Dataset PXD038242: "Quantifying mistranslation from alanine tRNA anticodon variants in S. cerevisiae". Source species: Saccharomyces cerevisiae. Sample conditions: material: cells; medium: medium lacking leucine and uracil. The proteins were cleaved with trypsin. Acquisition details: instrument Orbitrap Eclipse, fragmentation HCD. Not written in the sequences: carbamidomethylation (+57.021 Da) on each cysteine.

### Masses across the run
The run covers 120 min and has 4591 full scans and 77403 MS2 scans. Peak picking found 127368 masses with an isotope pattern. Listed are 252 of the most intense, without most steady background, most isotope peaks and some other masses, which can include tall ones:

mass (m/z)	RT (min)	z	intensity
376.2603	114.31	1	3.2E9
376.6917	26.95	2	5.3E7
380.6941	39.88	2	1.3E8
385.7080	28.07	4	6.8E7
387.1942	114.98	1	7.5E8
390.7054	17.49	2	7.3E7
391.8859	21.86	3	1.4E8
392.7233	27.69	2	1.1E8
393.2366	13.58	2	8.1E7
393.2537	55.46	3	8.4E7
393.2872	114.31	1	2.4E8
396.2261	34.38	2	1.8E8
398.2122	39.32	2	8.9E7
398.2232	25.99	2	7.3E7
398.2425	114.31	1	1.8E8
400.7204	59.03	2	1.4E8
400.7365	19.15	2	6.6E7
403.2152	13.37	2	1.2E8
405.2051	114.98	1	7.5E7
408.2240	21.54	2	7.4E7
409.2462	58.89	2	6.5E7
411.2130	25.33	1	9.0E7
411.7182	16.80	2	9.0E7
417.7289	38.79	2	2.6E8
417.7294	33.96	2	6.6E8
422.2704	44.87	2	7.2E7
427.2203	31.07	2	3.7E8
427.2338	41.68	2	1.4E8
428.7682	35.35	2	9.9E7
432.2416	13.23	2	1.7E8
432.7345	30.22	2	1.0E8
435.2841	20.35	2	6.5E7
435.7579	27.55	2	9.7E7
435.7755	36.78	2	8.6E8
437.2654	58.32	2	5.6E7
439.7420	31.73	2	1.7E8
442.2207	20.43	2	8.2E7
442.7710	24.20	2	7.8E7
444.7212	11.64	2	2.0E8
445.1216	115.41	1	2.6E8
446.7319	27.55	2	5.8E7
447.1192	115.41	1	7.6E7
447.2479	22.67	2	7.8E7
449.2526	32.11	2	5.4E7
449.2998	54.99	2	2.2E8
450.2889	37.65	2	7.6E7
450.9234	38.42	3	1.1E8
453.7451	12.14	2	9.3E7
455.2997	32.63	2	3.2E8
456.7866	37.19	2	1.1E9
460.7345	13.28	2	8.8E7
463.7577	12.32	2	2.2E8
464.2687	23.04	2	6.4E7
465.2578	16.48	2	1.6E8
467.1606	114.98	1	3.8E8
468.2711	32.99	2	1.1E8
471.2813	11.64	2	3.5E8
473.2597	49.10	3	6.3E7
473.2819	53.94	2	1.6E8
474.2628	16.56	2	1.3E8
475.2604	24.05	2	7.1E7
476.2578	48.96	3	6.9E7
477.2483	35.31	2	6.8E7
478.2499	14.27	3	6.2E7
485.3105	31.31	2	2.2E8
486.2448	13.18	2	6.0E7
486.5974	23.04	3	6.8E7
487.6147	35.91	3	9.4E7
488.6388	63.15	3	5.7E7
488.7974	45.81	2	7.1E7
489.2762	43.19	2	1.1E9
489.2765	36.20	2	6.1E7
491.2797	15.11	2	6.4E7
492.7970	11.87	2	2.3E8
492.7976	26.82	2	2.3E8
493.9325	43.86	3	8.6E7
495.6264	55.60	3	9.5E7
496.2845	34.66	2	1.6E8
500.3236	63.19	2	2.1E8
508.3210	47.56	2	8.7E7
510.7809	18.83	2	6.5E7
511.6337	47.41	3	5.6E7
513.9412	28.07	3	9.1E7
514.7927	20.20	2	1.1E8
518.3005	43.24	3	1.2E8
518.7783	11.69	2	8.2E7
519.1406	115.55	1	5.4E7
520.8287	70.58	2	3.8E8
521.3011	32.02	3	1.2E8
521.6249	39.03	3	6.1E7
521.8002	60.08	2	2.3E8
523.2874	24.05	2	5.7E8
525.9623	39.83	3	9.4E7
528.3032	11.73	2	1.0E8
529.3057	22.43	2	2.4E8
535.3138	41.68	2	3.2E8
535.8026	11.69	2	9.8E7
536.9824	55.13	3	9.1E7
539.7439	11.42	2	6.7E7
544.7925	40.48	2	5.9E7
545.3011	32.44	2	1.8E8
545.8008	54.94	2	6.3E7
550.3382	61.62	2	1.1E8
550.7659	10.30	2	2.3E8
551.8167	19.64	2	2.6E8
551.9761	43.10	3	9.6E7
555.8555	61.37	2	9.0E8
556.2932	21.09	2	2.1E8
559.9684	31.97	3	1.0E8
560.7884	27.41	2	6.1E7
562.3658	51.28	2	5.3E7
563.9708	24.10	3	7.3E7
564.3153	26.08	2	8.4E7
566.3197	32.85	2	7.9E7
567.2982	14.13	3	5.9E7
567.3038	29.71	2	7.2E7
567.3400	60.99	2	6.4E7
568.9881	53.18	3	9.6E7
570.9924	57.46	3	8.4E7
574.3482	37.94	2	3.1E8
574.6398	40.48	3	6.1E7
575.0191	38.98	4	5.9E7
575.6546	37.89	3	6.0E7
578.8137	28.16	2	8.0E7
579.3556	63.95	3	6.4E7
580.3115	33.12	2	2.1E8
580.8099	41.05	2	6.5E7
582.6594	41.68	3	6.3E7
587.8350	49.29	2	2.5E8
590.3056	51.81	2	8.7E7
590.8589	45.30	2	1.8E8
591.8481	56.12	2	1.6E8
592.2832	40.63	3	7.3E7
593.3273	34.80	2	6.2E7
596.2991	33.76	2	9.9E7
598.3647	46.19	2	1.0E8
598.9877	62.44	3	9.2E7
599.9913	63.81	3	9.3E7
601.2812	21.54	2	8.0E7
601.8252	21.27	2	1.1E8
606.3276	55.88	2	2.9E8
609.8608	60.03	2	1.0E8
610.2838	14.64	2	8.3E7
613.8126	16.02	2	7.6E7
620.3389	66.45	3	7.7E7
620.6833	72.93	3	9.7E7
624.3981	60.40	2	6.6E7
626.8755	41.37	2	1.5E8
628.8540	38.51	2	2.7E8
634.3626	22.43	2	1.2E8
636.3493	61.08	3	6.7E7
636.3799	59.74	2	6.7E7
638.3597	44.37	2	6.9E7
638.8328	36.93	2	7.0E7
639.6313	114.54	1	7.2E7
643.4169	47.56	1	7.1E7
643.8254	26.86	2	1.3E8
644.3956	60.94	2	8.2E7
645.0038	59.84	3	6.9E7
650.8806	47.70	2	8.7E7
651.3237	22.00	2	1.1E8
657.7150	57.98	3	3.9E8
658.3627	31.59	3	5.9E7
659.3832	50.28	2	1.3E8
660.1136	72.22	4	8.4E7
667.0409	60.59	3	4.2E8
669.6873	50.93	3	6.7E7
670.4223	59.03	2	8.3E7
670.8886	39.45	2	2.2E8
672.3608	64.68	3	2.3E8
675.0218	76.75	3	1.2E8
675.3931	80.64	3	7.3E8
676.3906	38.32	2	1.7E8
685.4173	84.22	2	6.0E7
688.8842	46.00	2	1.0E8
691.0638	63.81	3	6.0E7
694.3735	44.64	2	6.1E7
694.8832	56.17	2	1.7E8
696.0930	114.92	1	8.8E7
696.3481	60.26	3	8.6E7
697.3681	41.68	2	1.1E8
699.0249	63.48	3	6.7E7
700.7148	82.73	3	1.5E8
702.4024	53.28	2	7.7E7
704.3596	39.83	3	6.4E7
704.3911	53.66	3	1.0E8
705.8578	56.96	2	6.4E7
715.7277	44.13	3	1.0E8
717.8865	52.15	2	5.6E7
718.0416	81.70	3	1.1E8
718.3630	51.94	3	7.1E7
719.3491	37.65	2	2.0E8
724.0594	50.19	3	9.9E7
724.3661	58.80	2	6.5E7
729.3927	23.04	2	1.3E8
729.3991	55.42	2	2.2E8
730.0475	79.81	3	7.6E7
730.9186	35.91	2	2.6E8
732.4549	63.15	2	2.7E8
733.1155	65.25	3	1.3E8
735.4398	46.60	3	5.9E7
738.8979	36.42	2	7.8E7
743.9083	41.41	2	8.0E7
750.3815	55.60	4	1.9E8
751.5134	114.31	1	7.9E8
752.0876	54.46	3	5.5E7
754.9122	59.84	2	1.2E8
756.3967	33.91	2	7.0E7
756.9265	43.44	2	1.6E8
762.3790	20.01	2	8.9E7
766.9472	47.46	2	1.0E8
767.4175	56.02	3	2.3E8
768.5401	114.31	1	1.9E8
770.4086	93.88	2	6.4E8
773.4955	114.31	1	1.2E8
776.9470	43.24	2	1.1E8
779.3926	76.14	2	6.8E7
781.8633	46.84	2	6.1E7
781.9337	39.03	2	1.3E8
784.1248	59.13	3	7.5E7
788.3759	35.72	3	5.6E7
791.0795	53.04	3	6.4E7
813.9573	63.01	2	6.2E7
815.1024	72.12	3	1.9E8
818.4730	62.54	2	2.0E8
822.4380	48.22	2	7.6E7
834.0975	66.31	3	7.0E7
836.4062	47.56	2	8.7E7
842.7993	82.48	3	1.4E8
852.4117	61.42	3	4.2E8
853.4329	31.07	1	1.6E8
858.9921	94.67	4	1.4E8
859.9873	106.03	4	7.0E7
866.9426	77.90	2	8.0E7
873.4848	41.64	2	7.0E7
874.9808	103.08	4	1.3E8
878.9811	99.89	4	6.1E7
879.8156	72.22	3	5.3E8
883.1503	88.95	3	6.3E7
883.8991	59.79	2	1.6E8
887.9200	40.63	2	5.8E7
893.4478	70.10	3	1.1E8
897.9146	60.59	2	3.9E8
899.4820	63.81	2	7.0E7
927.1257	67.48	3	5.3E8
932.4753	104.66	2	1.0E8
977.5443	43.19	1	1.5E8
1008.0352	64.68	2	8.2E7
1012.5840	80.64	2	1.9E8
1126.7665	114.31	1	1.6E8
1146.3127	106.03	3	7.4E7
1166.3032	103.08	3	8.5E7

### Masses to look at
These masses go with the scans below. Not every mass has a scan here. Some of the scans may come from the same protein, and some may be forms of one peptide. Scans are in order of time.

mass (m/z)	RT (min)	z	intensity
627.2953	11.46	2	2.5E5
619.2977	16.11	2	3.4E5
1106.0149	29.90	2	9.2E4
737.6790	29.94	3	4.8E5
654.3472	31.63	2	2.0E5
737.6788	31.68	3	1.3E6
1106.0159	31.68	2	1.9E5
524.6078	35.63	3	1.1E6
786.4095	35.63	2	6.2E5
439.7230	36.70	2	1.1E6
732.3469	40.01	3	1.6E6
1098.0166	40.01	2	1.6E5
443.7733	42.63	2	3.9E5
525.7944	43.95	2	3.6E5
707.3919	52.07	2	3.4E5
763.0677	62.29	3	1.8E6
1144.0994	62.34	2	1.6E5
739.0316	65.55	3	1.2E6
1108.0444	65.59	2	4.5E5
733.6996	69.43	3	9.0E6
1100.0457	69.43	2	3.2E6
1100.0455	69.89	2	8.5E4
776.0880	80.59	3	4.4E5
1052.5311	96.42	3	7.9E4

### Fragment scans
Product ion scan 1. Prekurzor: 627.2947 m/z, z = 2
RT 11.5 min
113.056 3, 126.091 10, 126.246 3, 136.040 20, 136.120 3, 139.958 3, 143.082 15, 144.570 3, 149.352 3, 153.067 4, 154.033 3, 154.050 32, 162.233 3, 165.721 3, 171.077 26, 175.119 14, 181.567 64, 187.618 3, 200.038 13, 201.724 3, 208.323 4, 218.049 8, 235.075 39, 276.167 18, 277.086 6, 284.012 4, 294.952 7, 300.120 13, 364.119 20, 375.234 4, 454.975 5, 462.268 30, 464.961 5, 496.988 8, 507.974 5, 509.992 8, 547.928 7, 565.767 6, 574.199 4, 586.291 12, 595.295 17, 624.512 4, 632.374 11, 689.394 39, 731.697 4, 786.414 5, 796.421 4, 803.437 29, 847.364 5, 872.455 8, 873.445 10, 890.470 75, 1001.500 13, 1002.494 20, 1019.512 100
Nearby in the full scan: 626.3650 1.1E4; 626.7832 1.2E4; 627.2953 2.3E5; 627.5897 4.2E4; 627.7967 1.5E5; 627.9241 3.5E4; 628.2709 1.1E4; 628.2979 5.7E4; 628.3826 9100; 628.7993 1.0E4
Peak identities:
175.119 y1
276.167 y2
375.234 y3
462.268 y4
632.374 y5
689.394 y6
803.437 y7
890.470 y8
1019.512 y9
235.075 b2
364.119 b3
786.414 y7-NH3
872.455 y8-H2O
873.445 y8-NH3
1001.500 y9-H2O
1002.494 y9-NH3
171.077 b2-CH4SO
300.120 b3-CH4SO
595.295 prec-CH4SO²⁺
277.086 internal M[Oxidation]E
126.091 Imm-K(ac)-NH3
Candidate peptides:
  SM[Oxidation]ESNGK[Acetyl]SVTR [99%]

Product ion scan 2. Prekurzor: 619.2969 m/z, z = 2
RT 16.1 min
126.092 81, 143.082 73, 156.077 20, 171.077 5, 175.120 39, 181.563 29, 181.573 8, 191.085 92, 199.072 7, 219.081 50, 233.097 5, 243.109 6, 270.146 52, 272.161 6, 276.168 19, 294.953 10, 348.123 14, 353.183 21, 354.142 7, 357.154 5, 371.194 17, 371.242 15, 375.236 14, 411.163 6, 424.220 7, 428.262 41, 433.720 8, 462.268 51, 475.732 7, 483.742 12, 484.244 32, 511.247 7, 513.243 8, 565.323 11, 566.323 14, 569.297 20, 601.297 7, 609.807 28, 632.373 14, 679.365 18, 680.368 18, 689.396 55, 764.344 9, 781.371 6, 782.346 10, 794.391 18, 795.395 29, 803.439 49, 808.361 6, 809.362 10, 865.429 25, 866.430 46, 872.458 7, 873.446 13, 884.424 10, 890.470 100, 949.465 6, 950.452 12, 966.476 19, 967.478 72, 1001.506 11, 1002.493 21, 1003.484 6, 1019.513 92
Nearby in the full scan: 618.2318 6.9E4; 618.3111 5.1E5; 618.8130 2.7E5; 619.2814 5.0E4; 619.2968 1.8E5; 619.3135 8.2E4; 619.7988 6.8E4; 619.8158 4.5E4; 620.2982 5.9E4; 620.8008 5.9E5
Relative to scan 1, this peptide measures about 16.00 Da lighter. Shared peaks include that scan's y2, y3, y4, y5, y6, y7, y8 and y9. Shifted by that mass: that scan's b2 to 219.081, b3 to 348.123.
Peak identities:
175.120 y1
276.168 y2
375.236 y3
462.268 y4
632.373 y5
689.396 y6
803.439 y7
890.470 y8
1019.513 y9
219.081 b2
348.123 b3
872.458 y8-H2O
873.446 y8-NH3
1001.506 y9-H2O
1002.493 y9-NH3
191.085 a2
126.092 Imm-K(ac)-NH3
Candidate peptides:
  SMESNGK[Acetyl]SVTR [99%]

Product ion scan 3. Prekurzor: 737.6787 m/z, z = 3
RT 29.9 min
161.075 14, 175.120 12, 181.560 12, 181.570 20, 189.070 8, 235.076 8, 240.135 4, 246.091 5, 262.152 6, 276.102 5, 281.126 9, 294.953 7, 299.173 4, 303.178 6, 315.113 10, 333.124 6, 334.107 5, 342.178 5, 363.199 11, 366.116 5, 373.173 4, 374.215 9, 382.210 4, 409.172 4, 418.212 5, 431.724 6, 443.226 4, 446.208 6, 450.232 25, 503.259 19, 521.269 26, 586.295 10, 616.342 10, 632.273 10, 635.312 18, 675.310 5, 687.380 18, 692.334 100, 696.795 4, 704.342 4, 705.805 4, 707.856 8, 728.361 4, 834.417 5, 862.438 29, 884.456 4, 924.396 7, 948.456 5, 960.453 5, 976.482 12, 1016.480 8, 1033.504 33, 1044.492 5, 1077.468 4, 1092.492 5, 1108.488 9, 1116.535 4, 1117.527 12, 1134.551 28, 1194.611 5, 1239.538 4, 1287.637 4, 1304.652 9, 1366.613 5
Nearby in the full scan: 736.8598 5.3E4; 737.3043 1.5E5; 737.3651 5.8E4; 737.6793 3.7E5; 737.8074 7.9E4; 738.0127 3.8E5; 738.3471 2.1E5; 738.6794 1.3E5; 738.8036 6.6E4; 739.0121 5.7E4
Peak identities:
175.120 y1
262.152 y2
363.199 y3
450.232 y4
521.269 y5
635.312 y6
692.334 y7
862.438 y8
431.724 y8²⁺
976.482 y9
1033.504 y10
1134.551 y11
1304.652 y12
189.070 b2
246.091 b3
333.124 b4
446.208 b5
632.273 b7
1077.468 b10
503.259 y5-H2O
675.310 y7-NH3
1016.480 y10-NH3
1116.535 y11-H2O
1117.527 y11-NH3
1287.637 y12-NH3
707.856 y13-H2O²⁺
315.113 b4-H2O
161.075 a2
418.212 a5
276.102 internal M[Oxidation]Q
299.173 internal QK[Acetyl]
334.107 internal DAM[Oxidation]
342.178 internal GNK[Acetyl]
373.173 internal GSID
443.226 internal K[Acetyl]TGN
Candidate peptides:
  GMGSIDAM[Oxidation]QK[Acetyl]TGNK[Acetyl]GNASTSR [90%]

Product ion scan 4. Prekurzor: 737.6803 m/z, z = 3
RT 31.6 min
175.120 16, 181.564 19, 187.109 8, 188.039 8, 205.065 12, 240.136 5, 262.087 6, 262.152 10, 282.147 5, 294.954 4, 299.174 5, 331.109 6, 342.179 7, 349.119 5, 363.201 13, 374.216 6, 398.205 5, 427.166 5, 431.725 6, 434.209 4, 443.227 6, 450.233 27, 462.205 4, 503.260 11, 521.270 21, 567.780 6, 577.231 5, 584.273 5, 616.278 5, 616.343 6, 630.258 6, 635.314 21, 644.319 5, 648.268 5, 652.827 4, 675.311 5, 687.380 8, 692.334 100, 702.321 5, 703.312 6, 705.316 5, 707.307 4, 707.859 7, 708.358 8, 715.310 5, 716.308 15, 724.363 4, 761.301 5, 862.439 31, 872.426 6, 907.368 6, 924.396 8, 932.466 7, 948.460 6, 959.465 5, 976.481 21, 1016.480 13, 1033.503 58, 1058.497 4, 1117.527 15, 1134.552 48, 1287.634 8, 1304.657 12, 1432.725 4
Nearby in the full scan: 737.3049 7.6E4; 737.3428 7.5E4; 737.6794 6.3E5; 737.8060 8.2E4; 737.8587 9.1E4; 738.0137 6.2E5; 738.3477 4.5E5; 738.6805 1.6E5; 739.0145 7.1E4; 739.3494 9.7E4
The same precursor as scan 3, but 2 min later. A modification may sit on another residue here, which would move the fragments between the two sites. Shared peaks include that scan's y6, y7, y8, y8²⁺, y9, y10, y11 and y12.
Peak identities:
175.120 y1
262.152 y2
363.201 y3
450.233 y4
521.270 y5
635.314 y6
692.334 y7
862.439 y8
431.725 y8²⁺
976.481 y9
1033.503 y10
1134.552 y11
567.780 y11²⁺
1304.657 y12
652.827 y12²⁺
1432.725 y13
205.065 b2
262.087 b3
349.119 b4
462.205 b5
577.231 b6
648.268 b7
907.368 b9
503.260 y5-H2O
675.311 y7-NH3
959.465 y9-NH3
1016.480 y10-NH3
1117.527 y11-NH3
1287.634 y12-NH3
644.319 y12-NH3²⁺
707.859 y13-H2O²⁺
708.358 y13-NH3²⁺
331.109 b4-H2O
398.205 b5-CH4SO
584.273 b7-CH4SO
630.258 b7-H2O
715.310 b8-CH4SO
761.301 b8-H2O
434.209 a5
299.174 internal QK[Acetyl]
342.179 internal GNK[Acetyl]
443.227 internal K[Acetyl]TGN
Candidate peptides:
  GM[Oxidation]GSIDAMQK[Acetyl]TGNK[Acetyl]GNASTSR [90%]

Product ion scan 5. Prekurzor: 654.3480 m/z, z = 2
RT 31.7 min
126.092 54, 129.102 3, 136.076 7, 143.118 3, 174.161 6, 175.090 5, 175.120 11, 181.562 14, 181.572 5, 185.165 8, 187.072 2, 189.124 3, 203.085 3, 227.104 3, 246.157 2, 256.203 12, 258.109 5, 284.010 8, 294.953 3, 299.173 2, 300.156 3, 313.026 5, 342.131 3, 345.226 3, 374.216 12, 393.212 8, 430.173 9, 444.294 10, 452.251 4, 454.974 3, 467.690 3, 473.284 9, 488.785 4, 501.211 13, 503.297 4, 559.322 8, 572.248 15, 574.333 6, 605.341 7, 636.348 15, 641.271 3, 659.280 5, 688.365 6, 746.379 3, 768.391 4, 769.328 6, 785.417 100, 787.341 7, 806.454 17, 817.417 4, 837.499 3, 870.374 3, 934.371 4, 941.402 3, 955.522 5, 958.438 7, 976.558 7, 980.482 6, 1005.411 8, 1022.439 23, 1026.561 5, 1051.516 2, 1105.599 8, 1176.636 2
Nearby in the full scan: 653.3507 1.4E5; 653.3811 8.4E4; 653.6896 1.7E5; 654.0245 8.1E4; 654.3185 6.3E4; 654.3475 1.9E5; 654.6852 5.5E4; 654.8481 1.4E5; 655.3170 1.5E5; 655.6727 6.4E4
Peak identities:
175.120 y1
246.157 y2
374.216 y4
473.284 y5
636.348 y6
806.454 y7
976.558 y8
488.785 y8²⁺
1105.599 y9
1176.636 y10
203.085 b2
175.090 a2
126.092 Imm-K(ac)-NH3
136.076 Imm-Y
143.118 Imm-K(ac)
Candidate peptides:
  MAEK[Acetyl]K[Acetyl]YVGAAR [90%]

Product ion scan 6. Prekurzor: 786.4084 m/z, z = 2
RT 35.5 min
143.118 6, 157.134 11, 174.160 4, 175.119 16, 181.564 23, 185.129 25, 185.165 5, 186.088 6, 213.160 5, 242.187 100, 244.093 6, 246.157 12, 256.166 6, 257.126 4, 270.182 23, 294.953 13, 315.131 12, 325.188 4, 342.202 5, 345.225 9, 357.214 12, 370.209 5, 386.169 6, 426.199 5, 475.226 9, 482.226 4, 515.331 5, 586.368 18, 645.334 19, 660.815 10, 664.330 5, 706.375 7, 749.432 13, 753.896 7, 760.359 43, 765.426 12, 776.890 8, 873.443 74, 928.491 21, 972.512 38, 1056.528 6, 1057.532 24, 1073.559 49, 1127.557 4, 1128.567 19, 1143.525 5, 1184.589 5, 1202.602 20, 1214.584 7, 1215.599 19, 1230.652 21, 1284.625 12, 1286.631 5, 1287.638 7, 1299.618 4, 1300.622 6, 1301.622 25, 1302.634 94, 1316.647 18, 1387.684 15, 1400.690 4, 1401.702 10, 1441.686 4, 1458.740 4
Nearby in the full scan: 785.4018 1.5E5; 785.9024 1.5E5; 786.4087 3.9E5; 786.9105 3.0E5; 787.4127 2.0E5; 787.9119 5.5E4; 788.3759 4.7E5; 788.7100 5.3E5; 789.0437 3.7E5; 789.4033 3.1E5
Peak identities:
175.119 y1
246.157 y2
475.226 y4
645.334 y5
760.359 y6
873.443 y7
972.512 y8
1073.559 y9
1202.602 y10
1316.647 y11
1387.684 y12
185.129 b2
256.166 b3
370.209 b4
1056.528 y9-NH3
1184.589 y10-H2O
1299.618 y11-NH3
1441.686 y13-NH3
482.226 b5-NH3
157.134 a2
257.126 internal AAN
315.131 internal ANE
386.169 internal AANE
143.118 Imm-K(ac)
1300.622 y11-NH3+i
Candidate peptides:
  IAANETVIDK[Acetyl]NDAR [99%]

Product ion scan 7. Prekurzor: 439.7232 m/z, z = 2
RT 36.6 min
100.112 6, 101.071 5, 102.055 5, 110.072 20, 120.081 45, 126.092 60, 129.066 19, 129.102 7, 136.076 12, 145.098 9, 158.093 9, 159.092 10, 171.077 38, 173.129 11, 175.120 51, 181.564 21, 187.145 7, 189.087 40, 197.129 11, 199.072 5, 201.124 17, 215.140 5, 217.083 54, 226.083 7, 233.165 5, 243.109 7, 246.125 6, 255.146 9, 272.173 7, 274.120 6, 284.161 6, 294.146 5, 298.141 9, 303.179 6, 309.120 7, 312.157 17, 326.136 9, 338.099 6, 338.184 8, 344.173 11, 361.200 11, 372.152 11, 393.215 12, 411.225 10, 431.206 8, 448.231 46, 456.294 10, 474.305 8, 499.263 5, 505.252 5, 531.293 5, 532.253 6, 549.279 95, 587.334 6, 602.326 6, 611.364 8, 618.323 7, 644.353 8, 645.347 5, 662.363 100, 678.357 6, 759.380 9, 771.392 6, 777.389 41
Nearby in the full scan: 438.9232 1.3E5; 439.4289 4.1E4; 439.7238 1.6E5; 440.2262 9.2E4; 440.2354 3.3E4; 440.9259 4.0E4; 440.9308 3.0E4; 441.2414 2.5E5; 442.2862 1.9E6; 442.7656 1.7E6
Peak identities:
175.120 y1
361.200 y2
448.231 y3
549.279 y4
662.363 y5
777.389 y6
217.083 b2
158.093 y1-NH3
344.173 y2-NH3
532.253 y4-NH3
644.353 y5-H2O
759.380 y6-H2O
199.072 b2-H2O
312.157 b3-H2O
189.087 a2
187.145 internal LT-CO
197.129 internal LT-H2O
215.140 internal LT
246.125 internal SW-CO
274.120 internal SW
159.092 Imm-W
Candidate peptides:
  TDLTSWR [99%]

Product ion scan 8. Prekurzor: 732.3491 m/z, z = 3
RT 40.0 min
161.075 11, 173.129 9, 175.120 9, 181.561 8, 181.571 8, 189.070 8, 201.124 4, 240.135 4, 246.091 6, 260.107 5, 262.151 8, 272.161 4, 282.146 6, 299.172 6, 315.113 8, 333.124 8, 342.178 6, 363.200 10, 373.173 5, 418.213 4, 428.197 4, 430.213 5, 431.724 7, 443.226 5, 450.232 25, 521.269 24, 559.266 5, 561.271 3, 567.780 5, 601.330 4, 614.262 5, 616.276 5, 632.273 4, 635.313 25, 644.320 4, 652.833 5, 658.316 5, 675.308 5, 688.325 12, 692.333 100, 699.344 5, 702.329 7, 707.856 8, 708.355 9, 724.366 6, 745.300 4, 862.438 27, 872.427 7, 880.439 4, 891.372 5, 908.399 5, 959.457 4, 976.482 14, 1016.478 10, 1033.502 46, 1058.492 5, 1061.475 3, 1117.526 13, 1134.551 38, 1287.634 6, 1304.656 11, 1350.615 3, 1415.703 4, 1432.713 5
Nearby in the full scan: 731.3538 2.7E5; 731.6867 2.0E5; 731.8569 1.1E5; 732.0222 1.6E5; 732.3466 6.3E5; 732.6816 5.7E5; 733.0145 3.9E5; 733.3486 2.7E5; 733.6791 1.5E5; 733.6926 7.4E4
Compared with scan 3, the neutral mass is about 15.99 Da lighter. Recurring here: that scan's y6, y7, y8, y8²⁺, y9, y10, y11 and y12. Shifted by that mass: that scan's b10 to 1061.475.
Peak identities:
175.120 y1
262.151 y2
363.200 y3
450.232 y4
521.269 y5
635.313 y6
692.333 y7
862.438 y8
431.724 y8²⁺
976.482 y9
1033.502 y10
1134.551 y11
567.780 y11²⁺
1304.656 y12
652.833 y12²⁺
1432.713 y13
189.070 b2
246.091 b3
333.124 b4
632.273 b7
891.372 b9
1061.475 b10
675.308 y7-NH3
959.457 y9-NH3
1016.478 y10-NH3
1117.526 y11-NH3
559.266 y11-NH3²⁺
1287.634 y12-NH3
644.320 y12-NH3²⁺
1415.703 y13-NH3
707.856 y13-H2O²⁺
708.355 y13-NH3²⁺
315.113 b4-H2O
428.197 b5-H2O
614.262 b7-H2O
745.300 b8-H2O
908.399 b18-NH3²⁺
161.075 a2
173.129 internal SI-CO
201.124 internal SI
260.107 internal MQ
272.161 internal K[Acetyl]T
299.172 internal QK[Acetyl]
342.178 internal GNK[Acetyl]
373.173 internal GSID
430.213 internal MQK[Acetyl]
443.226 internal K[Acetyl]TGN
Candidate peptides:
  GMGSIDAMQK[Acetyl]TGNK[Acetyl]GNASTSR [90%]

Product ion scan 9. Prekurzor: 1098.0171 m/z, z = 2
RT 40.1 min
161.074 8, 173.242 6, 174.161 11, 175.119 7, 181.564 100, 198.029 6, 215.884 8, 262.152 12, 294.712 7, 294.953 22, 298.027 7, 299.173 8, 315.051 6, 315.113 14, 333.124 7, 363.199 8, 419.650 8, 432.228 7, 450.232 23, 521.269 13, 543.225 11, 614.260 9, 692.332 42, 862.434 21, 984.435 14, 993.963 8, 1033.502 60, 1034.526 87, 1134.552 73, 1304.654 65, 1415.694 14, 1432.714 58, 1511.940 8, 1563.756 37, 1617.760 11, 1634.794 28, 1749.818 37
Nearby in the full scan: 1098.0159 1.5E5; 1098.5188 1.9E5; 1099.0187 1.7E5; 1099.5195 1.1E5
The same neutral mass as scan 8, in a different charge state and at about the same time. The peaks in common include that scan's y4, y5, y7, y8, y10, y11, y12 and y13.
Peak identities:
175.119 y1
262.152 y2
363.199 y3
450.232 y4
521.269 y5
692.332 y7
862.434 y8
1033.502 y10
1134.552 y11
1304.654 y12
1432.714 y13
1563.756 y14
1634.794 y15
1749.818 y16
333.124 b4
1415.694 y13-NH3
1617.760 y15-NH3
315.113 b4-H2O
543.225 b6-H2O
614.260 b7-H2O
161.074 a2
299.173 internal QK[Acetyl]
Candidate peptides:
  GMGSIDAMQK[Acetyl]TGNK[Acetyl]GNASTSR [90%]

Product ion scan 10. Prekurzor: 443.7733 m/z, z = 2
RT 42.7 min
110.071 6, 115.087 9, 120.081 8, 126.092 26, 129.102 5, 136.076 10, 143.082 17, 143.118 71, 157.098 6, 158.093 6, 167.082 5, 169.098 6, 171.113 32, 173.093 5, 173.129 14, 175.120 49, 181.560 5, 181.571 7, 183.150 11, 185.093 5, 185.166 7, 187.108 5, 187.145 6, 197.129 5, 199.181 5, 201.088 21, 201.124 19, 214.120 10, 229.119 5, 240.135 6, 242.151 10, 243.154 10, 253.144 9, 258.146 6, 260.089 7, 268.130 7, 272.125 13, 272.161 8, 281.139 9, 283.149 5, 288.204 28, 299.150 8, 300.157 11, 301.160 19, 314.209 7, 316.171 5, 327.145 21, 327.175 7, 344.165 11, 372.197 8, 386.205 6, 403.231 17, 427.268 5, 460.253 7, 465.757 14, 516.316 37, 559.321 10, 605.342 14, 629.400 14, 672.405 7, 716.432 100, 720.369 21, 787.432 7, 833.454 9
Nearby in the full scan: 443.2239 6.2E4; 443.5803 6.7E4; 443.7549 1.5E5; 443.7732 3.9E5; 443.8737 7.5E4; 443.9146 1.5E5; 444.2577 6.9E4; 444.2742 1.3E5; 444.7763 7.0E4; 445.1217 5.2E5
Peak identities:
175.120 y1
403.231 y3
516.316 y4
629.400 y5
716.432 y6
171.113 b2
258.146 b3
158.093 y1-NH3
386.205 y3-NH3
240.135 b3-H2O
143.118 a2
314.209 internal SLL
Candidate peptides:
  AVSLLVER [85%]

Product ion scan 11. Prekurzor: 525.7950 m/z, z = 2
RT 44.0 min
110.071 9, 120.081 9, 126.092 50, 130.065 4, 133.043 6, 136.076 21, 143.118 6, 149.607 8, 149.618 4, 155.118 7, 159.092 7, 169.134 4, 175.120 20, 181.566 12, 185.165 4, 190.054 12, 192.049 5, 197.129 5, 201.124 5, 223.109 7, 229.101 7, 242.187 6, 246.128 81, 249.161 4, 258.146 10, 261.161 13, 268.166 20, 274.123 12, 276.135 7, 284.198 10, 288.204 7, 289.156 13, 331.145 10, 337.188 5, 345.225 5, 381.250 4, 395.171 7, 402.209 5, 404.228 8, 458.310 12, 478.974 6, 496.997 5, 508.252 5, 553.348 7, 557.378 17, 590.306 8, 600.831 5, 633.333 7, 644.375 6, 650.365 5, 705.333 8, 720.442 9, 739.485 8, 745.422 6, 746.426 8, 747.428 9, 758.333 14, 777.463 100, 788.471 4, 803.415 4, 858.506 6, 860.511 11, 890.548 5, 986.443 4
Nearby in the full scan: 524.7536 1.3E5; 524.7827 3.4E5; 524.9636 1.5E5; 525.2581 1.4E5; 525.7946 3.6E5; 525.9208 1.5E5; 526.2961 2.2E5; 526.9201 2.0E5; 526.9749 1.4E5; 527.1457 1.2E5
Peak identities:
175.120 y1
345.225 y2
458.310 y3
557.378 y4
720.442 y5
777.463 y6
890.548 y7
274.123 b2
331.145 b3
133.043 a1
246.128 a2
284.198 internal LK[Acetyl]
126.092 Imm-K(ac)-NH3
136.076 Imm-Y
143.118 Imm-K(ac)
Candidate peptides:
  CIGYVLK[Acetyl]R [99%]

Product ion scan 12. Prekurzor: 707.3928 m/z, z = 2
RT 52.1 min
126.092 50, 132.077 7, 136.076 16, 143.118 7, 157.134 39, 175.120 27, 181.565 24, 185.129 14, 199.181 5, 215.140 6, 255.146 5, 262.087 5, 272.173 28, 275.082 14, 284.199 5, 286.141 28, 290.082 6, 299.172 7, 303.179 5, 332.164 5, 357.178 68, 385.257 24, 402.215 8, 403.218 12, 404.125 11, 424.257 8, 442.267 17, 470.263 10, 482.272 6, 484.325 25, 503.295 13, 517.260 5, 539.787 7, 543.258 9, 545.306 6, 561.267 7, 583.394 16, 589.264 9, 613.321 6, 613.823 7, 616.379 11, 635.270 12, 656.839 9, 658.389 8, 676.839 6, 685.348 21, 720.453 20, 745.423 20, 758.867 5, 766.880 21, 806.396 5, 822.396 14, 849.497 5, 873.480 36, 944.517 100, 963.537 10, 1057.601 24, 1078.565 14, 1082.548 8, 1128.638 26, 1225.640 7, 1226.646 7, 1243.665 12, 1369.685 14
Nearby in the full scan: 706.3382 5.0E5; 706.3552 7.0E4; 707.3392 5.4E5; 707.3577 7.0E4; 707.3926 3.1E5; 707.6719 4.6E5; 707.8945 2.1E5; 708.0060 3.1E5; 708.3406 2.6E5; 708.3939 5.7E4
Peak identities:
175.120 y1
303.179 y2
503.295 y4
616.379 y5
745.423 y6
873.480 y7
944.517 y8
1057.601 y9
1128.638 y10
1243.665 y11
286.141 b2
357.178 b3
470.263 b4
1226.646 y11-NH3
613.823 y11-NH3²⁺
143.118 a1
442.267 a4
157.134 internal AI-CO
185.129 internal AI
126.092 Imm-K(ac)-NH3
Candidate peptides:
  K[Acetyl]DAIAQELSLQR [99%]

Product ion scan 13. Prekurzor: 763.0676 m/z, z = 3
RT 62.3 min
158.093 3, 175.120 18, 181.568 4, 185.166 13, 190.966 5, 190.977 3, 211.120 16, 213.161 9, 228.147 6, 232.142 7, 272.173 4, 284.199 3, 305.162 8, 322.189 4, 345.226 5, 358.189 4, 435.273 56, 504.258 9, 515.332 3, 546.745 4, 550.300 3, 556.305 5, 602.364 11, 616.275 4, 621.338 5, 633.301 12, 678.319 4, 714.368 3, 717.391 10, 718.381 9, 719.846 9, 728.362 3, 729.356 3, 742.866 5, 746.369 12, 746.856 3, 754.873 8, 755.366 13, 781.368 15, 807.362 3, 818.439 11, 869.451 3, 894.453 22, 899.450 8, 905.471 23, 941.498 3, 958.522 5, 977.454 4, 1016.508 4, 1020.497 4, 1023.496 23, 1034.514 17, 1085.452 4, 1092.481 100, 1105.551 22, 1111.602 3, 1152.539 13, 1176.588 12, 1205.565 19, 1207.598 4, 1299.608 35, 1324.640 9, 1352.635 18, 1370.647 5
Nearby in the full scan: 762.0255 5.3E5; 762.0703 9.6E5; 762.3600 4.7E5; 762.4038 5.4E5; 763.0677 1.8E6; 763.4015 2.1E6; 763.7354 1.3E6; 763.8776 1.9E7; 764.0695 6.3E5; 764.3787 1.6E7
Peak identities:
175.120 y1
232.142 y2
345.226 y3
515.332 y4
602.364 y5
717.391 y6
818.439 y7
905.471 y8
1034.514 y9
1105.551 y10
1176.588 y11
213.161 b2
284.199 b3
714.368 b7
941.498 b9
1111.602 b10
556.305 b10²⁺
158.093 y1-NH3
1016.508 y9-H2O
185.166 a2
Candidate peptides:
  IVASVDELNK[Acetyl]AAESTDSK[Acetyl]IGR [90%]

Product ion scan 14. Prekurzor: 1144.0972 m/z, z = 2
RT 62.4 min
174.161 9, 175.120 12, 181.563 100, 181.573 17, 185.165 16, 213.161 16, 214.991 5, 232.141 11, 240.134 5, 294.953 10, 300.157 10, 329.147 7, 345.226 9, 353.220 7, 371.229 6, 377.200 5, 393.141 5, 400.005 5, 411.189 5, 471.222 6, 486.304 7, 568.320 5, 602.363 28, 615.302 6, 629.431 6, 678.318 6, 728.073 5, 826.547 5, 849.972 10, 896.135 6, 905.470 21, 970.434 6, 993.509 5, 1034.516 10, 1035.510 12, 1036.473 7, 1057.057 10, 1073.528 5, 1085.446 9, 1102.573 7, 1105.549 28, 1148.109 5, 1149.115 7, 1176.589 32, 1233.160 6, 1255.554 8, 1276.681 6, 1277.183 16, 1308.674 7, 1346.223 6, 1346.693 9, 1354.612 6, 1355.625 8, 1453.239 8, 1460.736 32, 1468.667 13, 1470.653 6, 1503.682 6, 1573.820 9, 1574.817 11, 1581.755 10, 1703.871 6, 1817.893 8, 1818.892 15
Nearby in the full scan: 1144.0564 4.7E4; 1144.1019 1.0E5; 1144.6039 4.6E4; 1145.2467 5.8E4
Same neutral mass as scan 13, at another charge and at about the same time. Recurring here: scan 13's y1, y2, y3, y5, y8, y9, y10 and y11.
Peak identities:
175.120 y1
232.141 y2
345.226 y3
602.363 y5
905.470 y8
1034.516 y9
1105.549 y10
1176.589 y11
1346.693 y12
1460.736 y13
1573.820 y14
1817.893 y16
213.161 b2
371.229 b4
353.220 b4-H2O
185.165 a2
1035.510 y9+i
1574.817 y14+i
1818.892 y16+i
Candidate peptides:
  IVASVDELNK[Acetyl]AAESTDSK[Acetyl]IGR [90%]

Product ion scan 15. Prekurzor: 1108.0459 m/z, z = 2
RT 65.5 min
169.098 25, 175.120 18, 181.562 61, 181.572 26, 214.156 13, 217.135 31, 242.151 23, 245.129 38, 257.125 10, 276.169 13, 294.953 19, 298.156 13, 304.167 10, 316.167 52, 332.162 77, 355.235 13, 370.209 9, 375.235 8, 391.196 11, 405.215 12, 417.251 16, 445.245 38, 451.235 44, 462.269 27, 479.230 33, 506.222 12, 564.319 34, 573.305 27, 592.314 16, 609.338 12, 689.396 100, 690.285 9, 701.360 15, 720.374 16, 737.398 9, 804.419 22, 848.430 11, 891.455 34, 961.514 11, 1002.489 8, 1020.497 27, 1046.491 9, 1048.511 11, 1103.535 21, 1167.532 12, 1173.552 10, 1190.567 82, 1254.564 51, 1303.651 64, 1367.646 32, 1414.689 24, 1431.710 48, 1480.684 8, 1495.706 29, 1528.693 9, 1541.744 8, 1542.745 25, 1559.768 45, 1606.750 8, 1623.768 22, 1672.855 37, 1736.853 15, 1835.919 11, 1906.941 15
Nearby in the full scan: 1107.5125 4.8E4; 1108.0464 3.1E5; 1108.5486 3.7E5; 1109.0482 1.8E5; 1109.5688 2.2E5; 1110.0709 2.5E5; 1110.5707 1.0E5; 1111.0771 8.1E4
Compared with scan 1, this peptide measures about 961.50 Da heavier. The peaks in common include scan 1's y1, y2, y3 and y4.
Peak identities:
175.120 y1
276.169 y2
375.235 y3
462.269 y4
804.419 y7
891.455 y8
1020.497 y9
1167.532 y10
1254.564 y11
1367.646 y12
1495.706 y13
1623.768 y14
1736.853 y15
245.129 b2
316.167 b3
479.230 b4
592.314 b5
720.374 b6
848.430 b7
961.514 b8
445.245 y4-NH3
1002.489 y9-H2O
1303.651 y12-CH4SO
1431.710 y13-CH4SO
1559.768 y14-CH4SO
1606.750 y14-NH3
1672.855 y15-CH4SO
1835.919 y16-CH4SO
298.156 b3-H2O
217.135 a2
451.235 a4
564.319 a5
332.162 internal PAY
370.209 internal LQQ
405.215 internal YLQ
573.305 internal PAYLQ
701.360 internal PAYLQQ
Candidate peptides:
  FPAYLQQLSM[Oxidation]ESNGK[Carbamyl]SVTR [90%]

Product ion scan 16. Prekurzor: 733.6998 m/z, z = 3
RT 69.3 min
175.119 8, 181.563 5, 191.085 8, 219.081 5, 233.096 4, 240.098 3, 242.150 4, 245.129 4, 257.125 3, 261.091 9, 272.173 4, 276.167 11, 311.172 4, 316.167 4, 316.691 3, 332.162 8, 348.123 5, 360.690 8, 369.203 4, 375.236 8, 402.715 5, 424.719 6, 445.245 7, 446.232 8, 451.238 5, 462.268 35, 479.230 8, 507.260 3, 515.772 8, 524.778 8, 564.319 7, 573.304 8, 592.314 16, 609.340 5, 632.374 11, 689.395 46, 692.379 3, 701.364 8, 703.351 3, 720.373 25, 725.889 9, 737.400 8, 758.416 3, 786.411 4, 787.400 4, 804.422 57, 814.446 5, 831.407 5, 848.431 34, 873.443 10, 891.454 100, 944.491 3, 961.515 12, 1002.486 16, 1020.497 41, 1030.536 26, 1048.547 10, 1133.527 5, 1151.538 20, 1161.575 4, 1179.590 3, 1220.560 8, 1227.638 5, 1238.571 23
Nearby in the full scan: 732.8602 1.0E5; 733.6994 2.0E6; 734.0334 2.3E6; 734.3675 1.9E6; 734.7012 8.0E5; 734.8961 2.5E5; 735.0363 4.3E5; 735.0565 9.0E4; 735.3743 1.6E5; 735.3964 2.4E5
Compared with scan 15, the neutral mass is about 16.00 Da lighter. The peaks in common include that scan's b5, b6, b7, b8, y1, y2, y3 and y4. Moved by the same mass: scan 15's y10 to 1151.538, y11 to 1238.571.
Peak identities:
175.119 y1
276.167 y2
375.236 y3
462.268 y4
446.232 y8²⁺
1151.538 y10
1238.571 y11
245.129 b2
316.167 b3
479.230 b4
592.314 b5
720.373 b6
848.431 b7
961.515 b8
1048.547 b9
1179.590 b10
445.245 y4-NH3
787.400 y7-NH3
1220.560 y11-H2O
703.351 b6-NH3
831.407 b7-NH3
944.491 b8-NH3
1030.536 b9-H2O
1161.575 b10-H2O
451.238 a4
564.319 a5
692.379 a6
191.085 internal SM-CO
219.081 internal SM
233.096 internal ME-CO
242.150 internal LQ
257.125 internal QQ
261.091 internal ME
332.162 internal PAY
348.123 internal SME
573.304 internal PAYLQ
701.364 internal PAYLQQ
Candidate peptides:
  FPAYLQQLSMESNGK[Carbamyl]SVTR [90%]

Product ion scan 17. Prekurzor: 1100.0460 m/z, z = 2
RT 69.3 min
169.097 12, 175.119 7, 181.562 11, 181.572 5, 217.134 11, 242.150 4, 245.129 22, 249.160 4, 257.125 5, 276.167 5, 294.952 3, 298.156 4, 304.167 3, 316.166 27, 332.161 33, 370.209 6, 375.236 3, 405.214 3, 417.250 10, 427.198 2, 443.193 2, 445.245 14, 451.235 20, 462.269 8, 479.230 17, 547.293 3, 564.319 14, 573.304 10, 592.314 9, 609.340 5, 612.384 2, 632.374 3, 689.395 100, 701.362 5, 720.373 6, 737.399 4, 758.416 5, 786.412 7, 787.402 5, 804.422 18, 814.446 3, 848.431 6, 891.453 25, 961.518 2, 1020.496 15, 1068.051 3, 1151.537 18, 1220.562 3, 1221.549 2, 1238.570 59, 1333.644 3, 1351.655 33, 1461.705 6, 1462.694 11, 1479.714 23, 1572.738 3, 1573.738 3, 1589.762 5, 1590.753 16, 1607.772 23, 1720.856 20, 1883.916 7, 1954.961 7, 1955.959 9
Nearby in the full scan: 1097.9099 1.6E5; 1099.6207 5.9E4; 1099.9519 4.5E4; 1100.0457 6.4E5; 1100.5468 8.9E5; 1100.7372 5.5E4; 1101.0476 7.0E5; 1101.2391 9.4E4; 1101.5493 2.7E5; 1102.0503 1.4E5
Same neutral mass as scan 16, in a different charge state and at about the same time. The peaks in common include scan 16's b7, b8, y1, y2, y3, y4, y10 and y11.
Peak identities:
175.119 y1
276.167 y2
375.236 y3
462.269 y4
804.422 y7
891.453 y8
1020.496 y9
1151.537 y10
1238.570 y11
1351.655 y12
1479.714 y13
1607.772 y14
1720.856 y15
1883.916 y16
1954.961 y17
245.129 b2
316.166 b3
479.230 b4
592.314 b5
720.373 b6
848.431 b7
961.518 b8
445.245 y4-NH3
786.412 y7-H2O
787.402 y7-NH3
1220.562 y11-H2O
1221.549 y11-NH3
1333.644 y12-H2O
1461.705 y13-H2O
1462.694 y13-NH3
1589.762 y14-H2O
1590.753 y14-NH3
298.156 b3-H2O
217.134 a2
451.235 a4
564.319 a5
169.097 internal PA
242.150 internal LQ
257.125 internal QQ
332.161 internal PAY
370.209 internal LQQ
405.214 internal YLQ
573.304 internal PAYLQ
701.362 internal PAYLQQ
1955.959 y17+i
Candidate peptides:
  FPAYLQQLSMESNGK[Carbamyl]SVTR [90%]

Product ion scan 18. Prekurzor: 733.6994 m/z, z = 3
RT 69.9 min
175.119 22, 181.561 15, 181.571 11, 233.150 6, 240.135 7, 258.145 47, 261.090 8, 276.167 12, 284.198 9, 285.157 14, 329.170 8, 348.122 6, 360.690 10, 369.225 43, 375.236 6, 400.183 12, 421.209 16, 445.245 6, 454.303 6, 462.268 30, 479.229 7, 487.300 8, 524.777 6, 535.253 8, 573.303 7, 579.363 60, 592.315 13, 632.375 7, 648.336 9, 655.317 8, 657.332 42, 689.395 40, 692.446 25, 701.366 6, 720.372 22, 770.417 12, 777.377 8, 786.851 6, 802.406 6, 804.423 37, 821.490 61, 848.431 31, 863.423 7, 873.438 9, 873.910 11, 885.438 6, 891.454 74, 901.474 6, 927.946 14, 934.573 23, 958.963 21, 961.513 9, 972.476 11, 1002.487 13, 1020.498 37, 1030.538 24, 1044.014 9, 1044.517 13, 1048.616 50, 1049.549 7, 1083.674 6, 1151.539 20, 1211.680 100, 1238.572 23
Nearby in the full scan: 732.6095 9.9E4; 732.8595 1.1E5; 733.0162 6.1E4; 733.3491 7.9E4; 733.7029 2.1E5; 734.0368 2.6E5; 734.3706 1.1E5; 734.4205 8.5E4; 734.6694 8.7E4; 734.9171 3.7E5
The same neutral mass as scan 17, in a different charge state. Recurring here: that scan's y2, y3, y4, y7, y8, y9, y10 and y11.
Peak identities:
175.119 y1
276.167 y2
375.236 y3
462.268 y4
804.423 y7
891.454 y8
1020.498 y9
1151.539 y10
1238.572 y11
479.229 b4
592.315 b5
720.372 b6
848.431 b7
961.513 b8
445.245 y4-NH3
1002.487 y9-H2O
1030.538 b9-H2O
348.122 internal SME
573.303 internal PAYLQ
701.366 internal PAYLQQ
Candidate peptides:
  FPAYLQQLSMESNGK[Carbamyl]SVTR [90%]

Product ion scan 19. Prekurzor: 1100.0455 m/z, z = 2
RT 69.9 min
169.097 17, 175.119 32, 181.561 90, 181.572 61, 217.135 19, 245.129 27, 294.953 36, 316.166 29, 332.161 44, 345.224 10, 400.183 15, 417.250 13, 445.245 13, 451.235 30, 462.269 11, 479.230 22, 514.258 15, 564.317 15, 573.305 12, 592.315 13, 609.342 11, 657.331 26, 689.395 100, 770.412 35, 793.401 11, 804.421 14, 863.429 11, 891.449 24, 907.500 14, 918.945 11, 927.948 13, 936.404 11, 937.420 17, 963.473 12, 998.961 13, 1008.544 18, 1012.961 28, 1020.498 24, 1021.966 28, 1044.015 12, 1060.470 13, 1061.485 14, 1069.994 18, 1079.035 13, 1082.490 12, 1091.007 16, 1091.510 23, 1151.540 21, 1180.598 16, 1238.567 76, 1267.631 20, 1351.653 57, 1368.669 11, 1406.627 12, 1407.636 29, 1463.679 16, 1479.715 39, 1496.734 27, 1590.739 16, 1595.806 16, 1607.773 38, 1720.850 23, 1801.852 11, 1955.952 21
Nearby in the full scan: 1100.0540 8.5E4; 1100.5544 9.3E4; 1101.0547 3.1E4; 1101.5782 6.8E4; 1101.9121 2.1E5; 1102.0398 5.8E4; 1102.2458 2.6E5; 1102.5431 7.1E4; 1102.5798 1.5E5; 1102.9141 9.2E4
The same neutral mass as scan 18, in a different charge state and at about the same time. Recurring here: that scan's b5, y1, y4, y7, y8, y9, y10 and y11.
Peak identities:
175.119 y1
462.269 y4
804.421 y7
891.449 y8
1020.498 y9
1151.540 y10
1238.567 y11
1351.653 y12
1479.715 y13
1607.773 y14
1720.850 y15
245.129 b2
316.166 b3
479.230 b4
592.315 b5
445.245 y4-NH3
1590.739 y14-NH3
217.135 a2
451.235 a4
564.317 a5
332.161 internal PAY
573.305 internal PAYLQ
Candidate peptides:
  FPAYLQQLSMESNGK[Carbamyl]SVTR [90%]

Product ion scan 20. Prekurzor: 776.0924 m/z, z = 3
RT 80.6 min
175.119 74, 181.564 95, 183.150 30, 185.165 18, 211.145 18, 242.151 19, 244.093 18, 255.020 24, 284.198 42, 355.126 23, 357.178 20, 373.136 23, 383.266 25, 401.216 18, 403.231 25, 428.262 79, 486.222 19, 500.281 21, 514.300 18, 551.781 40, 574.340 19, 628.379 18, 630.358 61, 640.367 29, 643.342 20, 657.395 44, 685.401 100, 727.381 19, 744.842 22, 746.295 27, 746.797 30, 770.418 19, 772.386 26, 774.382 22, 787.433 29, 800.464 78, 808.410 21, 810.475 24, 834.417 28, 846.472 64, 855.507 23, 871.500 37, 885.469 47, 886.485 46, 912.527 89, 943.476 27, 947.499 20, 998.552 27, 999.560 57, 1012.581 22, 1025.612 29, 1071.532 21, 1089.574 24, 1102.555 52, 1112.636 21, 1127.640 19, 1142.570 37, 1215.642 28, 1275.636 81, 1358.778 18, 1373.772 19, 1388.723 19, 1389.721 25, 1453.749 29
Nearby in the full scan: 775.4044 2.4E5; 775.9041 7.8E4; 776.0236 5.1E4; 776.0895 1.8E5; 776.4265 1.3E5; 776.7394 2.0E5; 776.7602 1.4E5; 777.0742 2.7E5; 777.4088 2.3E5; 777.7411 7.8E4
Peak identities:
175.119 y1
401.216 y3
514.300 y4
643.342 y5
772.386 y6
885.469 y7
998.552 y8
1102.555 b9
551.781 b9²⁺
1215.642 b10
770.418 prec-NH3³⁺
Candidate peptides:
  K[Acetyl]TYRPLDADIIIIEEIPER [90%]

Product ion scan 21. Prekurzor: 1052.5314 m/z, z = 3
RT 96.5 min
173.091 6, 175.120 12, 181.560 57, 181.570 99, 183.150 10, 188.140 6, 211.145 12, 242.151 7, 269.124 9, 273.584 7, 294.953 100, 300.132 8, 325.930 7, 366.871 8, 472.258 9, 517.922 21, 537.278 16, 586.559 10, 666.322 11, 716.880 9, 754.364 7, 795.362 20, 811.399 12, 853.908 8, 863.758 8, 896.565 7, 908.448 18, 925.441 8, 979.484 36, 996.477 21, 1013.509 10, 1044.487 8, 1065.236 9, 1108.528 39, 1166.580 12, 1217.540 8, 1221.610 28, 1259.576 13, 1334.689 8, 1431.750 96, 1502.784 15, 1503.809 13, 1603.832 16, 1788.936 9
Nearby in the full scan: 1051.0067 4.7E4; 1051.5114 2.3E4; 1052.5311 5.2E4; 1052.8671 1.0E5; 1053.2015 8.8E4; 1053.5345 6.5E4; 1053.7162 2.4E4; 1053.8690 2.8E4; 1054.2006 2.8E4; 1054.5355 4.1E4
Peak identities:
175.120 y1
537.278 y4
666.322 y5
795.362 y6
908.448 y7
979.484 y8
1108.528 y9
1221.610 y10
1334.689 y11
1431.750 y12
1502.784 y13
1603.832 y14
811.399 b8
925.441 b9
996.477 b10
1166.580 b11
853.908 b17-H2O²⁺
173.091 internal AT
183.150 internal PL-CO
211.145 internal PL
242.151 internal AK[Acetyl]
Candidate peptides:
  ASHSSLLDNAK[Acetyl]NSNATAPLLEAIEESFQR [99%]

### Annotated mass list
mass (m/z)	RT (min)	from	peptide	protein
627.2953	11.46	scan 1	SM[Oxidation]ESNGK[Acetyl]SVTR	PGI1
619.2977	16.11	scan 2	SMESNGK[Acetyl]SVTR	PGI1
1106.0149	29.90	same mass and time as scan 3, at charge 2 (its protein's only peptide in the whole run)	GMGSIDAM[Oxidation]QK[Acetyl]TGNK[Acetyl]GNASTSR	IMD4 (rests on one peptide)
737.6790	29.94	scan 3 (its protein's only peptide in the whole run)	GMGSIDAM[Oxidation]QK[Acetyl]TGNK[Acetyl]GNASTSR	IMD4 (rests on one peptide)
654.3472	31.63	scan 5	MAEK[Acetyl]K[Acetyl]YVGAAR	GLE1
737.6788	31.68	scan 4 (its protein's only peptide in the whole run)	GM[Oxidation]GSIDAMQK[Acetyl]TGNK[Acetyl]GNASTSR	IMD4 (rests on one peptide)
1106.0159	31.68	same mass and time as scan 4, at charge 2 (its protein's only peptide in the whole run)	GM[Oxidation]GSIDAMQK[Acetyl]TGNK[Acetyl]GNASTSR	IMD4 (rests on one peptide)
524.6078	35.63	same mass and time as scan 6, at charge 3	IAANETVIDK[Acetyl]NDAR	MVP1
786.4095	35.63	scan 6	IAANETVIDK[Acetyl]NDAR	MVP1
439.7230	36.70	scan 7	TDLTSWR	MVP1
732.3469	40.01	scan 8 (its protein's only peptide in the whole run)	GMGSIDAMQK[Acetyl]TGNK[Acetyl]GNASTSR	IMD4 (rests on one peptide)
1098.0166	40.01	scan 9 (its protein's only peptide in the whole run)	GMGSIDAMQK[Acetyl]TGNK[Acetyl]GNASTSR	IMD4 (rests on one peptide)
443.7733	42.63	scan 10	AVSLLVER	GEF1
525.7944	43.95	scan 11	CIGYVLK[Acetyl]R	GEF1
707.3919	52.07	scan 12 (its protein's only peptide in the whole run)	K[Acetyl]DAIAQELSLQR	GIM3 (rests on one peptide)
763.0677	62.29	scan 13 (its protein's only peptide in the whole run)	IVASVDELNK[Acetyl]AAESTDSK[Acetyl]IGR	APS3 (rests on one peptide)
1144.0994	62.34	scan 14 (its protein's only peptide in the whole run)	IVASVDELNK[Acetyl]AAESTDSK[Acetyl]IGR	APS3 (rests on one peptide)
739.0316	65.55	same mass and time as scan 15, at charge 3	FPAYLQQLSM[Oxidation]ESNGK[Carbamyl]SVTR	PGI1
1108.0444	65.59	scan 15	FPAYLQQLSM[Oxidation]ESNGK[Carbamyl]SVTR	PGI1
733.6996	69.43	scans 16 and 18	FPAYLQQLSMESNGK[Carbamyl]SVTR	PGI1
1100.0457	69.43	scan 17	FPAYLQQLSMESNGK[Carbamyl]SVTR	PGI1
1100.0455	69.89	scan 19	FPAYLQQLSMESNGK[Carbamyl]SVTR	PGI1
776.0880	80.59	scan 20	K[Acetyl]TYRPLDADIIIIEEIPER	MVP1
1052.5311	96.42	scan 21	ASHSSLLDNAK[Acetyl]NSNATAPLLEAIEESFQR	GLE1

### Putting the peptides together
- Scans 1, 2, 15, 16, 17, 18 and 19: 2 peptides of Glucose-6-phosphate isomerase (PGI1, P12709). These scans cover residues 357-375 of its 554 residues.
- Scans 5 and 21: 2 peptides of mRNA export factor GLE1 (GLE1, Q12315). These scans cover residues 105-133 and 507-517 of its 538 residues.
- Scans 6, 7 and 20: 3 peptides of Sorting nexin MVP1 (MVP1, P40959). These scans cover residues 89-102, 122-140 and 244-250 of its 511 residues.
- Scans 10 and 11: 2 peptides of Anion/proton exchange transporter GEF1 (GEF1, P37020). These scans cover residues 481-488 and 638-645 of its 779 residues.